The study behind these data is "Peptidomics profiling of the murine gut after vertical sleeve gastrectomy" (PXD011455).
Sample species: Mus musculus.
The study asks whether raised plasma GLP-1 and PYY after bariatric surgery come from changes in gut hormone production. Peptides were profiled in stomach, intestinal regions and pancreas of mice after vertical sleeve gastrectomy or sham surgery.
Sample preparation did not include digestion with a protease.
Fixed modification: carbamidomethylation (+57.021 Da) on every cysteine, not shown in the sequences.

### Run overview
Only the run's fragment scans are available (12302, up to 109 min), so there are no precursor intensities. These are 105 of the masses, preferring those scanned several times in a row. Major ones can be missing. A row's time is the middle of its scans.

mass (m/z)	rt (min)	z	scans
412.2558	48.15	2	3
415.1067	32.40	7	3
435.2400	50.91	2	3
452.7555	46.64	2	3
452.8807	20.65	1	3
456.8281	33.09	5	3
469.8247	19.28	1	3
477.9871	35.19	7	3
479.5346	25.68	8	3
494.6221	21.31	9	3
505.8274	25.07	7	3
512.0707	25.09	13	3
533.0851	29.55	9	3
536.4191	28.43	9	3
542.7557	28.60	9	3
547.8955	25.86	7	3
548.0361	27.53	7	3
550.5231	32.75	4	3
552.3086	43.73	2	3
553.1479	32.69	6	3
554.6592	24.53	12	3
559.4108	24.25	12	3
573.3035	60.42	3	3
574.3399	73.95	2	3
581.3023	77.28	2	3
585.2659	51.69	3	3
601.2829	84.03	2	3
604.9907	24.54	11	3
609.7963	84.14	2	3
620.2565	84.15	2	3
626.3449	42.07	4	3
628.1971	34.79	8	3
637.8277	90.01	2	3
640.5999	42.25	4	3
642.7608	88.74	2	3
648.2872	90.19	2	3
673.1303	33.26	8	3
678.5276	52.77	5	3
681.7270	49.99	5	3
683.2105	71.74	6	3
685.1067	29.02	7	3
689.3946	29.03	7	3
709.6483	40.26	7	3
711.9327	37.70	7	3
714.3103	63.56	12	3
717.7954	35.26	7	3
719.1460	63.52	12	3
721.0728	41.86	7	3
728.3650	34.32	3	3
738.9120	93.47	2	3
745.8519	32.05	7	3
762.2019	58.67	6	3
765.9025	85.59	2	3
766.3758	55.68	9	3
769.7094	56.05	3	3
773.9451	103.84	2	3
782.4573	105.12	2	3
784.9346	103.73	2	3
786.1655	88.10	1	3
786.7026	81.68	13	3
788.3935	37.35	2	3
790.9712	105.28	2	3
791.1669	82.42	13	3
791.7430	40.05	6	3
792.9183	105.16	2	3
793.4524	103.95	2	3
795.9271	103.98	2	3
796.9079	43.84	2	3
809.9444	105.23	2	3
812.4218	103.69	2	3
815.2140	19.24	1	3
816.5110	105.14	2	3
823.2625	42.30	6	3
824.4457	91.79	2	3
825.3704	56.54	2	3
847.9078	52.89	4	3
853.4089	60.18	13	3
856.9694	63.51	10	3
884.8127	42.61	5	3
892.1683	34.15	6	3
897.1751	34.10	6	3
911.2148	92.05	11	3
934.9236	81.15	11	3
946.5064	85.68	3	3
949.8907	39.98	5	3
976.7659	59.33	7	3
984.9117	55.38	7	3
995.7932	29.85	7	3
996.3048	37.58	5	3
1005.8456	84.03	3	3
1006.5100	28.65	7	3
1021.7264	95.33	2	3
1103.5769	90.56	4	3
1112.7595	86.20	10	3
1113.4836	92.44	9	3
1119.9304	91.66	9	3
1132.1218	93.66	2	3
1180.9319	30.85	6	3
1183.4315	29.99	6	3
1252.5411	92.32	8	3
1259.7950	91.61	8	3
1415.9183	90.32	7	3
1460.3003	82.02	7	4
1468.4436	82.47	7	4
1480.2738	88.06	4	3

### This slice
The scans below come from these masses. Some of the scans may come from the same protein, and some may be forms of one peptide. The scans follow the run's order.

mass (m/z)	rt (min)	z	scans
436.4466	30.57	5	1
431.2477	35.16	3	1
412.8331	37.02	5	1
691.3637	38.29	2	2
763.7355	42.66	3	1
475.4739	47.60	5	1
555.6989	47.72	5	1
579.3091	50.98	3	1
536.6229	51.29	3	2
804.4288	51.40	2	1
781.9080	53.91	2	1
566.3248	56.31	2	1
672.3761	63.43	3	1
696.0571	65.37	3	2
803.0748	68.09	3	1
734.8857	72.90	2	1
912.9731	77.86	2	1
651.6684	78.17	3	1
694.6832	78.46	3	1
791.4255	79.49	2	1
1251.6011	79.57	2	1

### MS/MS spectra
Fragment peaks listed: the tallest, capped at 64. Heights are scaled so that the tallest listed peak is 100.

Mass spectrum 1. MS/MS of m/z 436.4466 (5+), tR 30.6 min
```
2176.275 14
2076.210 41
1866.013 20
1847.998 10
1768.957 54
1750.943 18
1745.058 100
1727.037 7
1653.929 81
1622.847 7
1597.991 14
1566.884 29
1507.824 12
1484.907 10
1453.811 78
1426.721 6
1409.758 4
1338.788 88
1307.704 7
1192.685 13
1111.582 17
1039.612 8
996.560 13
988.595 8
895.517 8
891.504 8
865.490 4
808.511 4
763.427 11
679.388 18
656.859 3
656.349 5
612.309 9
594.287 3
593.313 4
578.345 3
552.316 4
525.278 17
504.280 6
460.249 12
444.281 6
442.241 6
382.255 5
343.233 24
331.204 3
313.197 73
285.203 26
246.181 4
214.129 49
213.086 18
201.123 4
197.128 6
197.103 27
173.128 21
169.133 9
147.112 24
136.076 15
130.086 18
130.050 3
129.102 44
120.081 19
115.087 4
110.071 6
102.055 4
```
Peptide call: GRVPDSIDYRKKGYVTPVK
Confidence: very strong
Source protein: Cathepsin K (Ctsk, P55097)
Assignments: 129.102 (y1-H2O), 130.086 (y1-NH3), 136.076 (immonium Y), 147.112 (y1), 169.133 (int. VP-CO), 173.128 (int. SI-CO), 197.103 (b2-NH3), 197.128 (int. VP), 201.123 (int. SI), 213.086 (int. PD), 214.129 (b2), 246.181 (y2), 285.203 (a3), 313.197 (b3), 343.233 (y3), 444.281 (y4), 525.278 (b5), 612.309 (b6), 763.427 (y7), 1338.788 (y11), 1453.811 (y12), 1566.884 (y13), 1653.929 (y14), 1750.943 (y15-H2O), 1768.957 (y15), 1847.998 (y16-H2O), 1866.013 (y16)

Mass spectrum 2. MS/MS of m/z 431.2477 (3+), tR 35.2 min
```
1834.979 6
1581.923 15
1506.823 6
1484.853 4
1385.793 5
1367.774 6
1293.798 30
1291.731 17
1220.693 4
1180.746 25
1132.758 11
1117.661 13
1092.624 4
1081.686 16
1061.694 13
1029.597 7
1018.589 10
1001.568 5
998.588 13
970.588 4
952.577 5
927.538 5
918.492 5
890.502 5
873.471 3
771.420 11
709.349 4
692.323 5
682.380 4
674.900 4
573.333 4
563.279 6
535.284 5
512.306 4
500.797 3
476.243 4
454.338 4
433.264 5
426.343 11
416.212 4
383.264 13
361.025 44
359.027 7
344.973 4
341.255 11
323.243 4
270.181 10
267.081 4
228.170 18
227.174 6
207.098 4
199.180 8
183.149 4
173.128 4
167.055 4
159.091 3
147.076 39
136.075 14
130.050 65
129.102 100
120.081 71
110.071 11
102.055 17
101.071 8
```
Peptide call: VKLIESKEAFQ
Confidence: very strong
Source protein: Thioredoxin (Txn, P10639)
Assignments: 101.071 (immonium Q), 102.055 (immonium E), 120.081 (immonium F), 130.050 (y1-NH3), 147.076 (y1), 228.170 (b2), 323.243 (b3-H2O), 341.255 (b3), 416.212 (int. SKEA), 426.343 (a4), 454.338 (b4), 476.243 (y8²⁺), 573.333 (b10²⁺), 692.323 (y6-NH3), 709.349 (y6), 927.538 (b8), 970.588 (a9), 998.588 (b9)

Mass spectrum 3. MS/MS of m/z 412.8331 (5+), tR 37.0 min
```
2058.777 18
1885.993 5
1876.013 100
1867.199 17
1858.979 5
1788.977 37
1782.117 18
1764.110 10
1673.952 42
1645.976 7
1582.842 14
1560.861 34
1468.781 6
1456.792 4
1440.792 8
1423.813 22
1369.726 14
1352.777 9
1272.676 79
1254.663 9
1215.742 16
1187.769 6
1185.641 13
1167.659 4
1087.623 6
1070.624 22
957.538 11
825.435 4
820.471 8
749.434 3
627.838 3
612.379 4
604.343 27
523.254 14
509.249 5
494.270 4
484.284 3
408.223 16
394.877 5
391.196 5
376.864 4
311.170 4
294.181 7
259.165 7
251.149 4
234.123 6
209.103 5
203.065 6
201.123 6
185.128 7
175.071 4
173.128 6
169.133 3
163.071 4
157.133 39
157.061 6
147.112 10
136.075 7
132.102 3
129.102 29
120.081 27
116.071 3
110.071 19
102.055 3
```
Peptide call: ALSDLHAHKLRVDPVNFK
Confidence: very strong
Source protein: Hemoglobin subunit alpha (Hba, P01942) (or a close relative)
Assignments: 110.071 (immonium H), 120.081 (immonium F), 129.102 (y1-H2O), 147.112 (y1), 157.133 (a2), 173.128 (int. LS-CO), 175.071 (int. SD-CO), 185.128 (b2), 201.123 (int. LS), 203.065 (int. SD), 209.103 (int. HA), 251.149 (int. LH), 294.181 (y2), 311.170 (int. PVN), 391.196 (y3-NH3), 408.223 (y3), 484.284 (int. LRVD), 604.343 (y5), 1087.623 (y9), 1352.777 (y11), 1423.813 (y12), 1456.792 (b13), 1560.861 (y13), 1673.952 (y14), 1788.977 (y15), 1858.979 (y16-NH3), 1876.013 (y16)

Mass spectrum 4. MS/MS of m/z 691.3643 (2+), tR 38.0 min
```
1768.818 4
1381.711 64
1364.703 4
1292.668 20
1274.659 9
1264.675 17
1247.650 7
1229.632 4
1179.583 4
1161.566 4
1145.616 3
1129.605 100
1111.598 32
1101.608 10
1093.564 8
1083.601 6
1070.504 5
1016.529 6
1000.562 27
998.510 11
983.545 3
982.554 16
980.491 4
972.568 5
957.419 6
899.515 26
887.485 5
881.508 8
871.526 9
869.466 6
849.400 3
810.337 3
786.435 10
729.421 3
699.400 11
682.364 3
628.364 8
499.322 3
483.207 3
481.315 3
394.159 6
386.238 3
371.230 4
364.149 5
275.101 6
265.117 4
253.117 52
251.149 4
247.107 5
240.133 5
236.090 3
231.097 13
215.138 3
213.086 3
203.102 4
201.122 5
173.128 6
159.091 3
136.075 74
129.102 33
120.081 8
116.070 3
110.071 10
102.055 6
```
Peptide call: KEKLEASITEYA
Confidence: very strong
Source protein: Thioredoxin (Txn, P10639)
Assignments: 102.055 (immonium E), 136.075 (immonium Y), 173.128 (int. SI-CO), 201.122 (int. SI), 203.102 (int. TE-CO), 213.086 (int. TE-H2O), 215.138 (int. IT), 231.097 (int. TE), 240.133 (b2-H2O), 253.117 (y2), 364.149 (y3-H2O), 371.230 (int. EKL), 386.238 (b3), 394.159 (int. TEY), 481.315 (b4-H2O), 483.207 (y4), 499.322 (b4), 628.364 (b5), 699.400 (b6), 786.435 (b7), 871.526 (a8), 881.508 (b8-H2O), 899.515 (b8), 972.568 (a9), 982.554 (b9-H2O), 983.545 (b9-NH3), 1000.562 (b9), 1101.608 (a10), 1111.598 (b10-H2O), 1129.605 (b10), 1264.675 (a11), 1274.659 (b11-H2O), 1292.668 (b11), 1381.711 (prec)

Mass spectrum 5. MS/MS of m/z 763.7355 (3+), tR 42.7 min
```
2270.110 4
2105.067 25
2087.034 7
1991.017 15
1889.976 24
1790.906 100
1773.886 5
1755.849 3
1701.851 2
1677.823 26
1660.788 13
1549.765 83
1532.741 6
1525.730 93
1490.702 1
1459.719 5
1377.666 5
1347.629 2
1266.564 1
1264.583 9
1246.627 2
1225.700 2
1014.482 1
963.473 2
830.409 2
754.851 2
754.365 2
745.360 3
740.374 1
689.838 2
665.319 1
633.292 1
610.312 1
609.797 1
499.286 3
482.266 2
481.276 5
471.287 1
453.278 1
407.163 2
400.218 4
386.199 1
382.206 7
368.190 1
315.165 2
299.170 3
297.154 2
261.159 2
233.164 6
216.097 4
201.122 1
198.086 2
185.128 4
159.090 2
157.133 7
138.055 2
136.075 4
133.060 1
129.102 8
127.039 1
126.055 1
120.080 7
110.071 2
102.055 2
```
Peptide call: AINTVLQPPANRPQERGDELA
Confidence: strong
Source protein: Transforming growth factor-beta-induced protein ig-h3 (Tgfbi, P82198)
Assignments: 102.055 (immonium E), 157.133 (a2), 185.128 (b2), 198.086 (int. NT-H2O), 201.122 (int. TV), 216.097 (int. NT), 297.154 (int. NTV-H2O), 299.170 (b3), 315.165 (int. NTV), 382.206 (b4-H2O), 400.218 (b4), 471.287 (a5), 481.276 (b5-H2O), 499.286 (b5), 830.409 (y15-H2O²⁺), 1014.482 (y9), 1532.741 (y14-NH3), 1549.765 (y14), 1660.788 (y15-NH3), 1677.823 (y15), 1773.886 (y16-NH3), 1790.906 (y16), 1889.976 (y17), 1991.017 (y18), 2105.067 (y19)

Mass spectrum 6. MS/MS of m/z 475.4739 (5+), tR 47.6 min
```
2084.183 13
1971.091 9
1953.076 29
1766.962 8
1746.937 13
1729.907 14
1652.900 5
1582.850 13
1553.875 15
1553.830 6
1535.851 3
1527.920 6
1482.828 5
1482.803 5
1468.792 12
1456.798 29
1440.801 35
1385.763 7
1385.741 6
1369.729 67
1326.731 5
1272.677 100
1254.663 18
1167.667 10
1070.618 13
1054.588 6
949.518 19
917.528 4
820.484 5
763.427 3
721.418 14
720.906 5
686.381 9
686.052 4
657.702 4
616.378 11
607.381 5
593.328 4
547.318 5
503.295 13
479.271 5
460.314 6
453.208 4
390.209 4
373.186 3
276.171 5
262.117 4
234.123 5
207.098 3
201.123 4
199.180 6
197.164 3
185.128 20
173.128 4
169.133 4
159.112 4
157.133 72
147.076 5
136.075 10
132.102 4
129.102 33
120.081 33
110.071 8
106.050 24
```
Against scan 3, this peptide measures about 313.20 Da heavier. Recurring here: scan 3's b2 and b13. Moved by the same mass: that scan's y1 to 460.314 (y4 here), y2 to 607.381 (y5 here), y3 to 721.418 (y6 here), y5 to 917.528 (y8 here).
Peptide call: ALSDLHAHKLRVDPVNFKLLS
Confidence: strong
Source protein: Hemoglobin subunit alpha (Hba, P01942) (or a close relative)
Assignments: 106.050 (y1), 110.071 (immonium H), 120.081 (immonium F), 157.133 (a2), 185.128 (b2), 201.123 (y2-H2O), 453.208 (int. SDLH), 460.314 (y4), 503.295 (int. NFKL), 607.381 (y5), 721.418 (y6), 820.484 (y7), 917.528 (y8), 1456.798 (b13), 1535.851 (b14-H2O), 1553.875 (b14), 1652.900 (b15), 1766.962 (b16), 2084.183 (y18-H2O)

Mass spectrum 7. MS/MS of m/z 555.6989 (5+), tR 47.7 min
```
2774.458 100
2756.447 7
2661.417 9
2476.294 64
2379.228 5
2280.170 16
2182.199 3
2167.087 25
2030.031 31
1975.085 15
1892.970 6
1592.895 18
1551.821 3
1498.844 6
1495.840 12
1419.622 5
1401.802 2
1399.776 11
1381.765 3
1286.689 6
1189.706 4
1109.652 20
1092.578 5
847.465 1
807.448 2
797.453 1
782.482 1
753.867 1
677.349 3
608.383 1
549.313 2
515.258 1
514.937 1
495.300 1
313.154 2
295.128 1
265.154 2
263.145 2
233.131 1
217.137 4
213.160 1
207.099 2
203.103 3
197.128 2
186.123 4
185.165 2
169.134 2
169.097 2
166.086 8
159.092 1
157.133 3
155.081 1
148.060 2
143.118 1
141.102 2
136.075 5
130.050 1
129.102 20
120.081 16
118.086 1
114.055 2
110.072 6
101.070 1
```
Peptide call: (ac)-AGKPVLHHFNARGRMECIRWLLA
Confidence: strong
Source protein: a variant or close relative of Glutathione S-transferase A1 (Gsta1, P13745)
Assignments: 110.072 (immonium H), 114.055 (b1), 120.081 (immonium F), 159.092 (immonium W), 495.300 (b5), 608.383 (b6), 677.349 (y16³⁺), 1892.970 (y15), 2030.031 (y16), 2167.087 (y17), 2280.170 (y18), 2379.228 (y19), 2476.294 (y20), 2661.417 (y22), 2774.458 (prec)

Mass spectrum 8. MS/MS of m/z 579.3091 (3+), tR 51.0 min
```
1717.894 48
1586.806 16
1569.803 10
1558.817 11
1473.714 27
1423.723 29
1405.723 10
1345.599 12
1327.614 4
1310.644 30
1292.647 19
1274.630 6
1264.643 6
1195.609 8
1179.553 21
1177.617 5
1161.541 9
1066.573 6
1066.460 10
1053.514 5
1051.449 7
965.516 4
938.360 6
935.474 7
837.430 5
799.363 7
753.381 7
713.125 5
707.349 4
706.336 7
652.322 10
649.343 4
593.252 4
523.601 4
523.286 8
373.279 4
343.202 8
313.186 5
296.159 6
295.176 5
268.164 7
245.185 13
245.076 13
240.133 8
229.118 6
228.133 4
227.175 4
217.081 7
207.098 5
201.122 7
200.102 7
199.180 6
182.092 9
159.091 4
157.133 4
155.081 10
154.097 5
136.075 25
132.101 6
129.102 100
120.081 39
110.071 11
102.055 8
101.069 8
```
Peptide call: QAILDETKGDYEKIL
Confidence: very strong
Source protein: Annexin A1 (Anxa1, P10107)
Assignments: 101.069 (a1), 102.055 (immonium E), 132.101 (y1), 136.075 (immonium Y), 182.092 (b2-H2O), 200.102 (b2), 227.175 (y2-H2O), 245.185 (y2), 295.176 (b3-H2O), 296.159 (b3-NH3), 313.186 (b3), 373.279 (y3), 523.286 (b5-H2O), 652.322 (b6-H2O), 753.381 (b7-H2O), 837.430 (y7), 1053.514 (b10-H2O), 1066.573 (y9), 1195.609 (y10), 1310.644 (y11), 1405.723 (y12-H2O), 1423.723 (y12), 1473.714 (b13-H2O), 1586.806 (b14-H2O)

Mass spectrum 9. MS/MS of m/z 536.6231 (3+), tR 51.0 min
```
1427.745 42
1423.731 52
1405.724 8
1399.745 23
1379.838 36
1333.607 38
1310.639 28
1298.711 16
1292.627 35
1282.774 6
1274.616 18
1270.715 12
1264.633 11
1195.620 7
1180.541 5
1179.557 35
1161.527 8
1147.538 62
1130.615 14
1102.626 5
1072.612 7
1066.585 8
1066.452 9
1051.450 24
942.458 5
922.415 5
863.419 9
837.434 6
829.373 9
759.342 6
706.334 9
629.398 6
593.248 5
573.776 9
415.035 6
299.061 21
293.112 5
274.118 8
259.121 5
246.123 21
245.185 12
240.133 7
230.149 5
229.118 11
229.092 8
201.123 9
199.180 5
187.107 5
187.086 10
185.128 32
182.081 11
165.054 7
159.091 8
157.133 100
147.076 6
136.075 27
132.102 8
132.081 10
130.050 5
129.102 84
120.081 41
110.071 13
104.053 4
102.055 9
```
Relative to scan 8, this peptide measures about 128.06 Da lighter. The peaks in common include that scan's y1, y2, y7, y9, y10, y11 and y12. Moved by the same mass: that scan's b3 to 185.128 (b2 here).
Peptide call: AILDETKGDYEKIL
Confidence: very strong
Source protein: Annexin A1 (Anxa1, P10107)
Assignments: 102.055 (immonium E), 132.102 (y1), 136.075 (immonium Y), 157.133 (a2), 185.128 (b2), 245.185 (y2), 837.434 (y7), 1066.585 (y9), 1195.620 (y10), 1292.627 (y11-H2O), 1310.639 (y11), 1405.724 (y12-H2O), 1423.731 (y12)

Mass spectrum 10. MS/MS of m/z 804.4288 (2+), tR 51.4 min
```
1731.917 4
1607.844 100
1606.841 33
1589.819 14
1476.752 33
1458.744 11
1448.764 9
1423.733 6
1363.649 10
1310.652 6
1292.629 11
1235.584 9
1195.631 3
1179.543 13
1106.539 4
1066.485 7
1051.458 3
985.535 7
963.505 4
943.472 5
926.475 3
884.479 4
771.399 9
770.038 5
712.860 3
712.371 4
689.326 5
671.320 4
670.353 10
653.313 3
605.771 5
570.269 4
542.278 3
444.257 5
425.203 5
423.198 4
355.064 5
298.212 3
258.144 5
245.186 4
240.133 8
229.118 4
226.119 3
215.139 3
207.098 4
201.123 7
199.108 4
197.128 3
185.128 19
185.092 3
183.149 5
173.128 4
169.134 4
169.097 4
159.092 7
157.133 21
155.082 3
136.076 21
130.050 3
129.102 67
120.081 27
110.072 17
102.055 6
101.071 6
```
Same neutral mass as scan 9, at another charge and at about the same time. The peaks in common include that scan's b2, y2, y10, y11 and y12.
Peptide call: AILDETKGDYEKIL
Confidence: very strong
Source protein: Annexin A1 (Anxa1, P10107)
Assignments: 102.055 (immonium E), 136.076 (immonium Y), 157.133 (a2), 185.128 (b2), 245.186 (y2), 298.212 (b3), 542.278 (b5), 712.371 (y12²⁺), 943.472 (b9), 1106.539 (b10), 1195.631 (y10), 1235.584 (b11), 1292.629 (y11-H2O), 1310.652 (y11), 1423.733 (y12), 1448.764 (a13), 1458.744 (b13-H2O), 1476.752 (b13), 1607.844 (prec)

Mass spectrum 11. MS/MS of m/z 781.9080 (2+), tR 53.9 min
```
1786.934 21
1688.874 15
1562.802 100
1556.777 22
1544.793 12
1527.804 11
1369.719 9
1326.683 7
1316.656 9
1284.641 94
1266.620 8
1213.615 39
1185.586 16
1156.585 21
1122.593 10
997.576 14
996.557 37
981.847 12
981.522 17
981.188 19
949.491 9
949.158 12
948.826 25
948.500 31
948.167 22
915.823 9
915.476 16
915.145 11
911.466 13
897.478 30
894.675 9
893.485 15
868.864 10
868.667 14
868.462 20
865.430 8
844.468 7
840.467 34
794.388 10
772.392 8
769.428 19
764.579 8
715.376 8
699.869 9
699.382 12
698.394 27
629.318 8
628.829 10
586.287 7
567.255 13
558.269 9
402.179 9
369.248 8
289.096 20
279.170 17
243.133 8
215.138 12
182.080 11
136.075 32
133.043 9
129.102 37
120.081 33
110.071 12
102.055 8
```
Peptide call: VGRNSAIAAGVCGALF
Confidence: very strong
Source protein: Mitochondrial import receptor subunit TOM20 homolog (Tomm20, Q9DCC8)
Assignments: 120.081 (immonium F), 129.102 (a2), 133.043 (immonium C(cam)), 279.170 (y2), 289.096 (int. CGA), 402.179 (int. CGAL), 567.255 (y5), 698.394 (b7), 699.382 (b15²⁺), 769.428 (b8), 794.388 (y8), 840.467 (b9), 865.430 (y9), 897.478 (b10), 996.557 (b11), 1156.585 (b12), 1213.615 (b13), 1266.620 (b14-H2O), 1284.641 (b14), 1562.802 (prec)

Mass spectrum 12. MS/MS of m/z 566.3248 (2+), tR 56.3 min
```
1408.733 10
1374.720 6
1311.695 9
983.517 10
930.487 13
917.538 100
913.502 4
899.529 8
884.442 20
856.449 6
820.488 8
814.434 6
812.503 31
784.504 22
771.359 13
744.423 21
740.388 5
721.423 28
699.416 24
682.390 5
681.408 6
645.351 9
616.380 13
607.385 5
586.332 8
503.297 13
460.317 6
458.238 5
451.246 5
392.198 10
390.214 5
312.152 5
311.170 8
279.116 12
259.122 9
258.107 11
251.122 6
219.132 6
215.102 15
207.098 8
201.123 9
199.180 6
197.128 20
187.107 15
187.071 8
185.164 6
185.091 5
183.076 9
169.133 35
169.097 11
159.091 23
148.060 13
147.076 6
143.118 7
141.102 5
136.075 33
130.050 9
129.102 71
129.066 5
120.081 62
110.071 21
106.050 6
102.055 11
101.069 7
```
Relative to scan 6, this peptide measures about 1241.70 Da lighter. Shared peaks include scan 6's y1, y4, y5, y6, y7 and y8. Moved by the same mass: scan 6's b13 to 215.102 (b2 here).
Peptide call: VDPVNFKLLS
Confidence: very strong
Source protein: Hemoglobin subunit alpha (Hba, P01942) (or a close relative)
Assignments: 106.050 (y1), 120.081 (immonium F), 187.107 (a2), 201.123 (y2-H2O), 215.102 (b2), 219.132 (y2), 311.170 (int. PVN), 312.152 (b3), 390.214 (int. NFK), 392.198 (b7-NH3²⁺), 458.238 (int. PVNF), 460.317 (y4), 503.297 (int. NFKL), 586.332 (int. PVNFK), 607.385 (y5), 699.416 (int. PVNFKL), 721.423 (y6), 820.488 (y7), 899.529 (y8-H2O), 913.502 (b8), 917.538 (y8)

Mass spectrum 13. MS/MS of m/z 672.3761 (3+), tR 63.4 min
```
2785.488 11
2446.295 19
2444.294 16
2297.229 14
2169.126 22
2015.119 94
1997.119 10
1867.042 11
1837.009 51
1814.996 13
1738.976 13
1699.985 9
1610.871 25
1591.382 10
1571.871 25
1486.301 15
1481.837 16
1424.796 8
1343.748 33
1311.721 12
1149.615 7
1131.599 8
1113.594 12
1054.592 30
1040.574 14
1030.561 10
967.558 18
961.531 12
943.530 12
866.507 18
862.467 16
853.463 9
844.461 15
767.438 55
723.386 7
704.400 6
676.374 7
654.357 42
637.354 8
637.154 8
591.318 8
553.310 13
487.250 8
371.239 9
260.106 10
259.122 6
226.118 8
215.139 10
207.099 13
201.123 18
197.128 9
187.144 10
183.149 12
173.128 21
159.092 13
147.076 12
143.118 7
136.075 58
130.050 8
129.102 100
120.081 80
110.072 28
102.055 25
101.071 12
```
Peptide call: SLDKFLASVSTVLTSKYR
Confidence: weak
Next best: SLDKFIASVSTVLTSKYR - weak
Source protein: Hemoglobin subunit alpha (Hba, P01942) (or a close relative)
Assignments for the first candidate: 120.081 (immonium F), 136.075 (immonium Y), 173.128 (a2), 187.144 (int. LT-CO), 197.128 (int. LT-H2O), 201.123 (b2), 215.139 (int. LT), 553.310 (y4), 591.318 (b5), 654.357 (y5), 704.400 (b6), 723.386 (b14-NH3²⁺), 767.438 (y6), 844.461 (b8-H2O), 862.467 (b8), 866.507 (y7), 943.530 (b9-H2O), 961.531 (b9), 967.558 (y8), 1030.561 (b10-H2O), 1054.592 (y9), 1131.599 (b11-H2O), 1149.615 (b11), 1311.721 (y12), 1343.748 (b13-H2O), 1424.796 (y13), 1571.871 (y14), 1699.985 (y15), 1814.996 (y16), 2015.119 (prec)

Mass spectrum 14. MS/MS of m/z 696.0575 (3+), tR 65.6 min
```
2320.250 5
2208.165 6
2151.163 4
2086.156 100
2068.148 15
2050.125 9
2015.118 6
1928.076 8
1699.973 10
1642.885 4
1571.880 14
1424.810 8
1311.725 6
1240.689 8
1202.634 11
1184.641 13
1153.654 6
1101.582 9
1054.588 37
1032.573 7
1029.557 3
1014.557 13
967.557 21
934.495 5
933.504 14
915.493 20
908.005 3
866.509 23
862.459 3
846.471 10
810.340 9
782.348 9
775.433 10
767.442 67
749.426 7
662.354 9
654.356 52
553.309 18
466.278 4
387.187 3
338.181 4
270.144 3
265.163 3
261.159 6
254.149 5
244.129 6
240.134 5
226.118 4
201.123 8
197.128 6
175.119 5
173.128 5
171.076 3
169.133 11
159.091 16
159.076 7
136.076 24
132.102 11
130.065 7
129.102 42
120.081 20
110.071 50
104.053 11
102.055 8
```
Peptide call: ASLDKFLASVSTVLTSKYR
Confidence: weak
Next best: ASLDKFIASVSTVLTSKYR - weak
Source protein: Hemoglobin subunit alpha (Hba, P01942) (or a close relative)
Assignments for the first candidate: 120.081 (immonium F), 136.076 (immonium Y), 159.076 (b2), 173.128 (int. SL-CO), 175.119 (y1), 201.123 (int. SL), 244.129 (int. DK), 254.149 (b3-H2O), 261.159 (int. FL), 338.181 (y2), 387.187 (b4), 466.278 (y3), 553.309 (y4), 654.356 (y5), 662.354 (b6), 749.426 (y6-H2O), 767.442 (y6), 775.433 (b7), 846.471 (b8), 866.509 (y7), 908.005 (y16²⁺), 915.493 (b9-H2O), 933.504 (b9), 967.557 (y8), 1014.557 (b10-H2O), 1032.573 (b10), 1054.588 (y9), 1153.654 (y10), 1202.634 (b12-H2O), 1240.689 (y11), 1311.725 (y12), 1424.810 (y13), 1571.880 (y14), 1699.973 (y15), 1928.076 (y17), 2015.118 (y18), 2086.156 (prec)

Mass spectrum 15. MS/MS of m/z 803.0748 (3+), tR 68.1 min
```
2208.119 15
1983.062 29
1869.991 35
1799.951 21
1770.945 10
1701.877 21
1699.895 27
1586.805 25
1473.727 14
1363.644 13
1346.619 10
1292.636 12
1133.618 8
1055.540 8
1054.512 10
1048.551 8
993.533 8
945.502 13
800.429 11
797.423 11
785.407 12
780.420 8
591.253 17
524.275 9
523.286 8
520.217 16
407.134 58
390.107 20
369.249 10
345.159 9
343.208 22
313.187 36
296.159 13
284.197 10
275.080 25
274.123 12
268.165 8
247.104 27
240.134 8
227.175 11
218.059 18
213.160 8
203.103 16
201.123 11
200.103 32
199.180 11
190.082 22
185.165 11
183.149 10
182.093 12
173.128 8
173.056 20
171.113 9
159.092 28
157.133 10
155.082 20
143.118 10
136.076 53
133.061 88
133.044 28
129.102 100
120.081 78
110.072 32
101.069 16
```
Peptide call: QAILDETKGDYEKILVALCGGN
Confidence: strong
Source protein: Annexin A1 (Anxa1, P10107)
Assignments: 133.044 (immonium C(cam)), 133.061 (y1), 136.076 (immonium Y), 143.118 (int. VA-CO), 171.113 (int. VA), 173.056 (y2-NH3), 182.093 (b2-H2O), 185.165 (int. LV-CO), 190.082 (y2), 199.180 (int. IL-CO), 200.103 (b2), 213.160 (int. LV), 218.059 (int. CG), 227.175 (int. IL), 247.104 (y3), 274.123 (int. LC), 275.080 (int. CGG), 284.197 (int. LVA), 296.159 (b3-NH3), 313.187 (b3), 345.159 (int. ALC), 390.107 (y4-NH3), 407.134 (y4), 520.217 (y5), 523.286 (b5-H2O), 524.275 (b5-NH3), 591.253 (y6), 1054.512 (b10-NH3), 1346.619 (b12-NH3), 1363.644 (b12), 1473.727 (b13-H2O), 1586.805 (b14-H2O), 1699.895 (b15-H2O), 1799.951 (b16-NH3), 1869.991 (b17-H2O), 2208.119 (y20)

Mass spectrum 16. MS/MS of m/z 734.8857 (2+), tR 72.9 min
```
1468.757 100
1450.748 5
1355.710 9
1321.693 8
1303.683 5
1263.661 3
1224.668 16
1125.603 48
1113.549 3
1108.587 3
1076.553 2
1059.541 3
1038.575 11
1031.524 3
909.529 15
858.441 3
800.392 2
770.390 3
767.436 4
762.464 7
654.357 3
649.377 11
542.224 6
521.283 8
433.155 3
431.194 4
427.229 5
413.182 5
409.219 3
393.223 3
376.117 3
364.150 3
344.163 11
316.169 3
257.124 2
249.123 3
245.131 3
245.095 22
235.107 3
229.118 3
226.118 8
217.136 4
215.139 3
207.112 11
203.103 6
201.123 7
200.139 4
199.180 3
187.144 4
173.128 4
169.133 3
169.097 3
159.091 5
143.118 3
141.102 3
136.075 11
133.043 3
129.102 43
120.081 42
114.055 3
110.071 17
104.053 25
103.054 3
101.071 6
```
Peptide call: (ac)-AMVSEFLKQARF
Confidence: very strong
Source protein: Annexin A1 (Anxa1, P10107)
Assignments: 101.071 (immonium Q), 104.053 (immonium M), 114.055 (b1), 120.081 (immonium F), 245.095 (b2), 316.169 (a3), 344.163 (b3), 364.150 (int. SEF), 393.223 (y3), 413.182 (b4-H2O), 431.194 (b4), 521.283 (y4), 542.224 (b5-H2O), 649.377 (y5), 762.464 (y6), 909.529 (y7), 1038.575 (y8), 1125.603 (y9), 1224.668 (y10), 1303.683 (b11), 1355.710 (y11), 1468.757 (prec)

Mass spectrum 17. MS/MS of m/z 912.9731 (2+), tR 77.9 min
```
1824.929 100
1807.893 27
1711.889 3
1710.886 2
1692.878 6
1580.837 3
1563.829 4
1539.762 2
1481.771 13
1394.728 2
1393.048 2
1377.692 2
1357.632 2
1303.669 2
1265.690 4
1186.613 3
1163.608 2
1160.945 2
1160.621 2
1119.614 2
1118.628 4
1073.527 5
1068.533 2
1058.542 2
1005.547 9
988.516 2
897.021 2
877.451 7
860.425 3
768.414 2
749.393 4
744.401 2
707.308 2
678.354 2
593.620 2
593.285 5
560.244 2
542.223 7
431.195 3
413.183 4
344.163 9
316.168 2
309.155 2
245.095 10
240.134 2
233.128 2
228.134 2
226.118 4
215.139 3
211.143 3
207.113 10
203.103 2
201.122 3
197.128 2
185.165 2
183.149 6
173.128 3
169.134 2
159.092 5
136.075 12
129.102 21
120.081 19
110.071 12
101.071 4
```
Relative to scan 16, the neutral mass is about 356.17 Da heavier. Recurring here: that scan's b2, b3, b4 and b11. Moved by the same mass: that scan's y3 to 749.393 (y6 here), y4 to 877.451 (y7 here), y5 to 1005.547 (y8 here), y6 to 1118.628 (y9 here), y7 to 1265.690 (y10 here).
Peptide call: (ac)-AMVSEFLKQARFLEN
Confidence: very strong
Source protein: Annexin A1 (Anxa1, P10107)
Assignments: 101.071 (immonium Q), 120.081 (immonium F), 245.095 (b2), 316.168 (a3), 344.163 (b3), 413.183 (b4-H2O), 431.195 (b4), 542.223 (b5-H2O), 560.244 (b5), 678.354 (y5), 707.308 (b6), 749.393 (y6), 860.425 (y7-NH3), 877.451 (y7), 988.516 (y8-NH3), 1005.547 (y8), 1058.542 (b9-H2O), 1118.628 (y9), 1265.690 (y10), 1303.669 (b11), 1394.728 (y11), 1481.771 (y12), 1563.829 (b13), 1580.837 (y13), 1692.878 (b14), 1711.889 (y14), 1824.929 (prec)

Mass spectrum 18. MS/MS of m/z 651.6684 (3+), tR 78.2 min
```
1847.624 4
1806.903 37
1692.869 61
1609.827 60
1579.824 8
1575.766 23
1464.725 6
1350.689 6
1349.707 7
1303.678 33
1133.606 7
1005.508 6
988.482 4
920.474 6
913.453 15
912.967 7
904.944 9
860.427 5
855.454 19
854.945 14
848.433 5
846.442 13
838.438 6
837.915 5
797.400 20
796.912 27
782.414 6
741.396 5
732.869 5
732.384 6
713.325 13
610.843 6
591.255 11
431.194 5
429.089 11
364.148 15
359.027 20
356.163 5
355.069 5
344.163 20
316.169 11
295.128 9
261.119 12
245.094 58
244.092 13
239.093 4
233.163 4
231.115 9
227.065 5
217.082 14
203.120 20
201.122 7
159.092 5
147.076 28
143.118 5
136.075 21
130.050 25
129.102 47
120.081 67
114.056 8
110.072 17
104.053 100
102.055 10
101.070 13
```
Compared with scan 17, this peptide measures about 128.05 Da heavier. The peaks in common include that scan's b2, b3, b4, b11 and b14. Shifted by that mass: scan 17's y7 to 1005.508 (y8 here), y8 to 1133.606 (y9 here), y12 to 1609.827 (y13 here).
Peptide call: (ac)-AMVSEFLKQARFLENQ
Confidence: very strong
Source protein: Annexin A1 (Anxa1, P10107)
Assignments: 101.070 (immonium Q), 102.055 (immonium E), 104.053 (immonium M), 114.056 (b1), 120.081 (immonium F), 130.050 (y1-NH3), 147.076 (y1), 203.120 (int. MV-CO), 217.082 (int. SE), 231.115 (int. MV), 244.092 (y2-NH3), 245.094 (b2), 261.119 (y2), 316.169 (a3), 344.163 (b3), 364.148 (int. SEF), 431.194 (b4), 782.414 (b13²⁺), 796.912 (y13-NH3²⁺), 846.442 (y14-NH3²⁺), 854.945 (y14²⁺), 855.454 (y14²⁺+i), 860.427 (y7-NH3), 920.474 (y15²⁺), 988.482 (y8-NH3), 1005.508 (y8), 1133.606 (y9), 1303.678 (b11), 1609.827 (y13), 1692.869 (b14), 1806.903 (b15)

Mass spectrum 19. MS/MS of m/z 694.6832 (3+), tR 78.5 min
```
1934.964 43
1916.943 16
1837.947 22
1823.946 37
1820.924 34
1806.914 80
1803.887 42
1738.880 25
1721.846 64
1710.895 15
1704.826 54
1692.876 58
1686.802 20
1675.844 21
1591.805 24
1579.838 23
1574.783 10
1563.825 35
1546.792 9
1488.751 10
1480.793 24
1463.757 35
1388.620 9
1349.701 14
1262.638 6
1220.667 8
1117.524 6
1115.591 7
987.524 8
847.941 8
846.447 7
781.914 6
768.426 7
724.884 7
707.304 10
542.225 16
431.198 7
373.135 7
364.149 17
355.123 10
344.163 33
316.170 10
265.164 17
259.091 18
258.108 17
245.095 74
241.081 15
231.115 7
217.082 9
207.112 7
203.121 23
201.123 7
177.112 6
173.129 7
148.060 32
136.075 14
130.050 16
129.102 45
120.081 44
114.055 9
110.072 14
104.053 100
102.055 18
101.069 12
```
Against scan 18, this peptide measures about 129.04 Da heavier. The peaks in common include scan 18's b1, b2, b3, b4, b14 and b15. Shifted by that mass: that scan's y9 to 1262.638 (y10 here), y13 to 1738.880 (y14 here).
Peptide call: (ac)-AMVSEFLKQARFLENQE
Confidence: very strong
Source protein: Annexin A1 (Anxa1, P10107)
Assignments: 101.069 (immonium Q), 102.055 (immonium E), 104.053 (immonium M), 114.055 (b1), 120.081 (immonium F), 130.050 (y1-H2O), 148.060 (y1), 203.121 (int. MV-CO), 217.082 (int. SE), 231.115 (int. MV), 245.095 (b2), 258.108 (y2-H2O), 259.091 (y2-NH3), 316.170 (a3), 344.163 (b3), 364.149 (int. SEF), 373.135 (y3-NH3), 431.198 (b4), 542.225 (b5-H2O), 707.304 (b6), 1117.524 (y9-NH3), 1262.638 (y10), 1546.792 (b13-NH3), 1563.825 (b13), 1675.844 (b14-NH3), 1692.876 (b14), 1721.846 (y14-NH3), 1738.880 (y14), 1806.914 (b15), 1820.924 (y15-NH3), 1837.947 (y15), 1916.943 (b16-H2O), 1934.964 (b16)

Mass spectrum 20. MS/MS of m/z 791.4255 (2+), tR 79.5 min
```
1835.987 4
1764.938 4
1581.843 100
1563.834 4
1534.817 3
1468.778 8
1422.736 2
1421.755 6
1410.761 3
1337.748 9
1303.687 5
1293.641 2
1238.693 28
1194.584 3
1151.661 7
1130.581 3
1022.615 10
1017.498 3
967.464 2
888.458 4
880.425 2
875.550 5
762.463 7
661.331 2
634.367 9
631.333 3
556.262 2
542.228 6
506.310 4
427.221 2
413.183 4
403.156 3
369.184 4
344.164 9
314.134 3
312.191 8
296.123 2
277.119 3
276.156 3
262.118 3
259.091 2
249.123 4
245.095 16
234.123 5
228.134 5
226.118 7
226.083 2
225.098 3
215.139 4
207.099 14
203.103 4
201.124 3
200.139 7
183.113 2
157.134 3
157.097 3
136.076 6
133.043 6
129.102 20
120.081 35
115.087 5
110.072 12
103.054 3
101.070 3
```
Compared with scan 16, the neutral mass is about 113.08 Da heavier. Recurring here: scan 16's b2, b3 and b11. Moved by the same mass: scan 16's y3 to 506.310 (y4 here), y4 to 634.367 (y5 here), y5 to 762.463 (y6 here), y6 to 875.550 (y7 here), y7 to 1022.615 (y8 here).
Peptide call: (ac)-AMVSEFLKQARFL
Confidence: very strong
Source protein: Annexin A1 (Anxa1, P10107)
Assignments: 101.070 (immonium Q), 120.081 (immonium F), 245.095 (b2), 344.164 (b3), 413.183 (b4-H2O), 506.310 (y4), 542.228 (b5-H2O), 634.367 (y5), 762.463 (y6), 875.550 (y7), 1022.615 (y8), 1151.661 (y9), 1238.693 (y10), 1303.687 (b11), 1337.748 (y11), 1581.843 (prec)

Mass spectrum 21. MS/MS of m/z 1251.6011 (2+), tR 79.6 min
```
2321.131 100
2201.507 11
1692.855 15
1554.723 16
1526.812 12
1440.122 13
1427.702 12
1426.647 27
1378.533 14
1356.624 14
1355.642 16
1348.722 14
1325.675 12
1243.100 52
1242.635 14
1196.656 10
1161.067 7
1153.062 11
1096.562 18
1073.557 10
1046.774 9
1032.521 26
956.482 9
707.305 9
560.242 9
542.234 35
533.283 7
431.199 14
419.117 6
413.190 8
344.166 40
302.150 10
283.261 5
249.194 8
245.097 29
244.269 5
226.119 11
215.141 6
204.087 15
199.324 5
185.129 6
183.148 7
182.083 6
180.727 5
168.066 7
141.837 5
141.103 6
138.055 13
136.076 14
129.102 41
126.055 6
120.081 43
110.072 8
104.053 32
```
Compared with scan 19, the neutral mass is about 420.16 Da heavier. Recurring here: scan 19's b2, b3, b4 and b6.
Peptide call: (ac)-AMVSEFLKQARFLENQEQEY
Confidence: very strong
Source protein: Annexin A1 (Anxa1, P10107)
Assignments: 104.053 (immonium M), 120.081 (immonium F), 136.076 (immonium Y), 182.083 (y1), 245.097 (b2), 344.166 (b3), 413.190 (b4-H2O), 431.199 (b4), 542.234 (b5-H2O), 560.242 (b5), 707.305 (b6), 1032.521 (b17²⁺), 1096.562 (b18²⁺), 1161.067 (b19²⁺), 1243.100 (prec-NH3²⁺), 1355.642 (y10), 1426.647 (y11), 1554.723 (y12), 2321.131 (b19)

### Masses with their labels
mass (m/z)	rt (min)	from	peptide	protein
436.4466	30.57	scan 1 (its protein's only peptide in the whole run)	GRVPDSIDYRKKGYVTPVK	Ctsk (rests on one peptide)
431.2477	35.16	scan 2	VKLIESKEAFQ	Txn
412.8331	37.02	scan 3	ALSDLHAHKLRVDPVNFK	Hba (or a close relative)
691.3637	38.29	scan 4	KEKLEASITEYA	Txn
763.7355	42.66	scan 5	AINTVLQPPANRPQERGDELA	Tgfbi
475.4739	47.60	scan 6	ALSDLHAHKLRVDPVNFKLLS	Hba (or a close relative)
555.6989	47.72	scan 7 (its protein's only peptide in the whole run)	(ac)-AGKPVLHHFNARGRMECIRWLLA	a variant or close relative of Gsta1 (rests on one peptide)
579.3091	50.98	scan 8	QAILDETKGDYEKIL	Anxa1
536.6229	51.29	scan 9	AILDETKGDYEKIL	Anxa1
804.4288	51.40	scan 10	AILDETKGDYEKIL	Anxa1
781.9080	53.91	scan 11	VGRNSAIAAGVCGALF	Tomm20
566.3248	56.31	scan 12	VDPVNFKLLS	Hba (or a close relative)
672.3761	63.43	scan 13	SLDKFLASVSTVLTSKYR (I or L uncertain)	Hba (or a close relative)
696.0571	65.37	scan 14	ASLDKFLASVSTVLTSKYR (I or L uncertain)	Hba (or a close relative)
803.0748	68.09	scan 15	QAILDETKGDYEKILVALCGGN	Anxa1
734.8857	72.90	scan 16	(ac)-AMVSEFLKQARF	Anxa1
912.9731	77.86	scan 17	(ac)-AMVSEFLKQARFLEN	Anxa1
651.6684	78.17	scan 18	(ac)-AMVSEFLKQARFLENQ	Anxa1
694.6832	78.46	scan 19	(ac)-AMVSEFLKQARFLENQE	Anxa1
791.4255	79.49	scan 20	(ac)-AMVSEFLKQARFL	Anxa1
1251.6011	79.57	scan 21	(ac)-AMVSEFLKQARFLENQEQEY	Anxa1

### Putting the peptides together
- Scans 2 and 4: 2 peptides of Thioredoxin (Txn, P10639). These scans cover residues 2-12 and 94-105 of its 105 residues.
- Scans 3, 6, 12, 13 and 14: 5 peptides of Hemoglobin subunit alpha (Hba, P01942). These scans cover residues 83-103 and 124-142 of its 142 residues. 1 of the peptides could also come from a close relative.
- Scans 8, 9, 10, 15, 16, 17, 18, 19, 20 and 21: 9 peptides of Annexin A1 (Anxa1, P10107). These scans cover residues 2-21 and 325-346 of its 346 residues.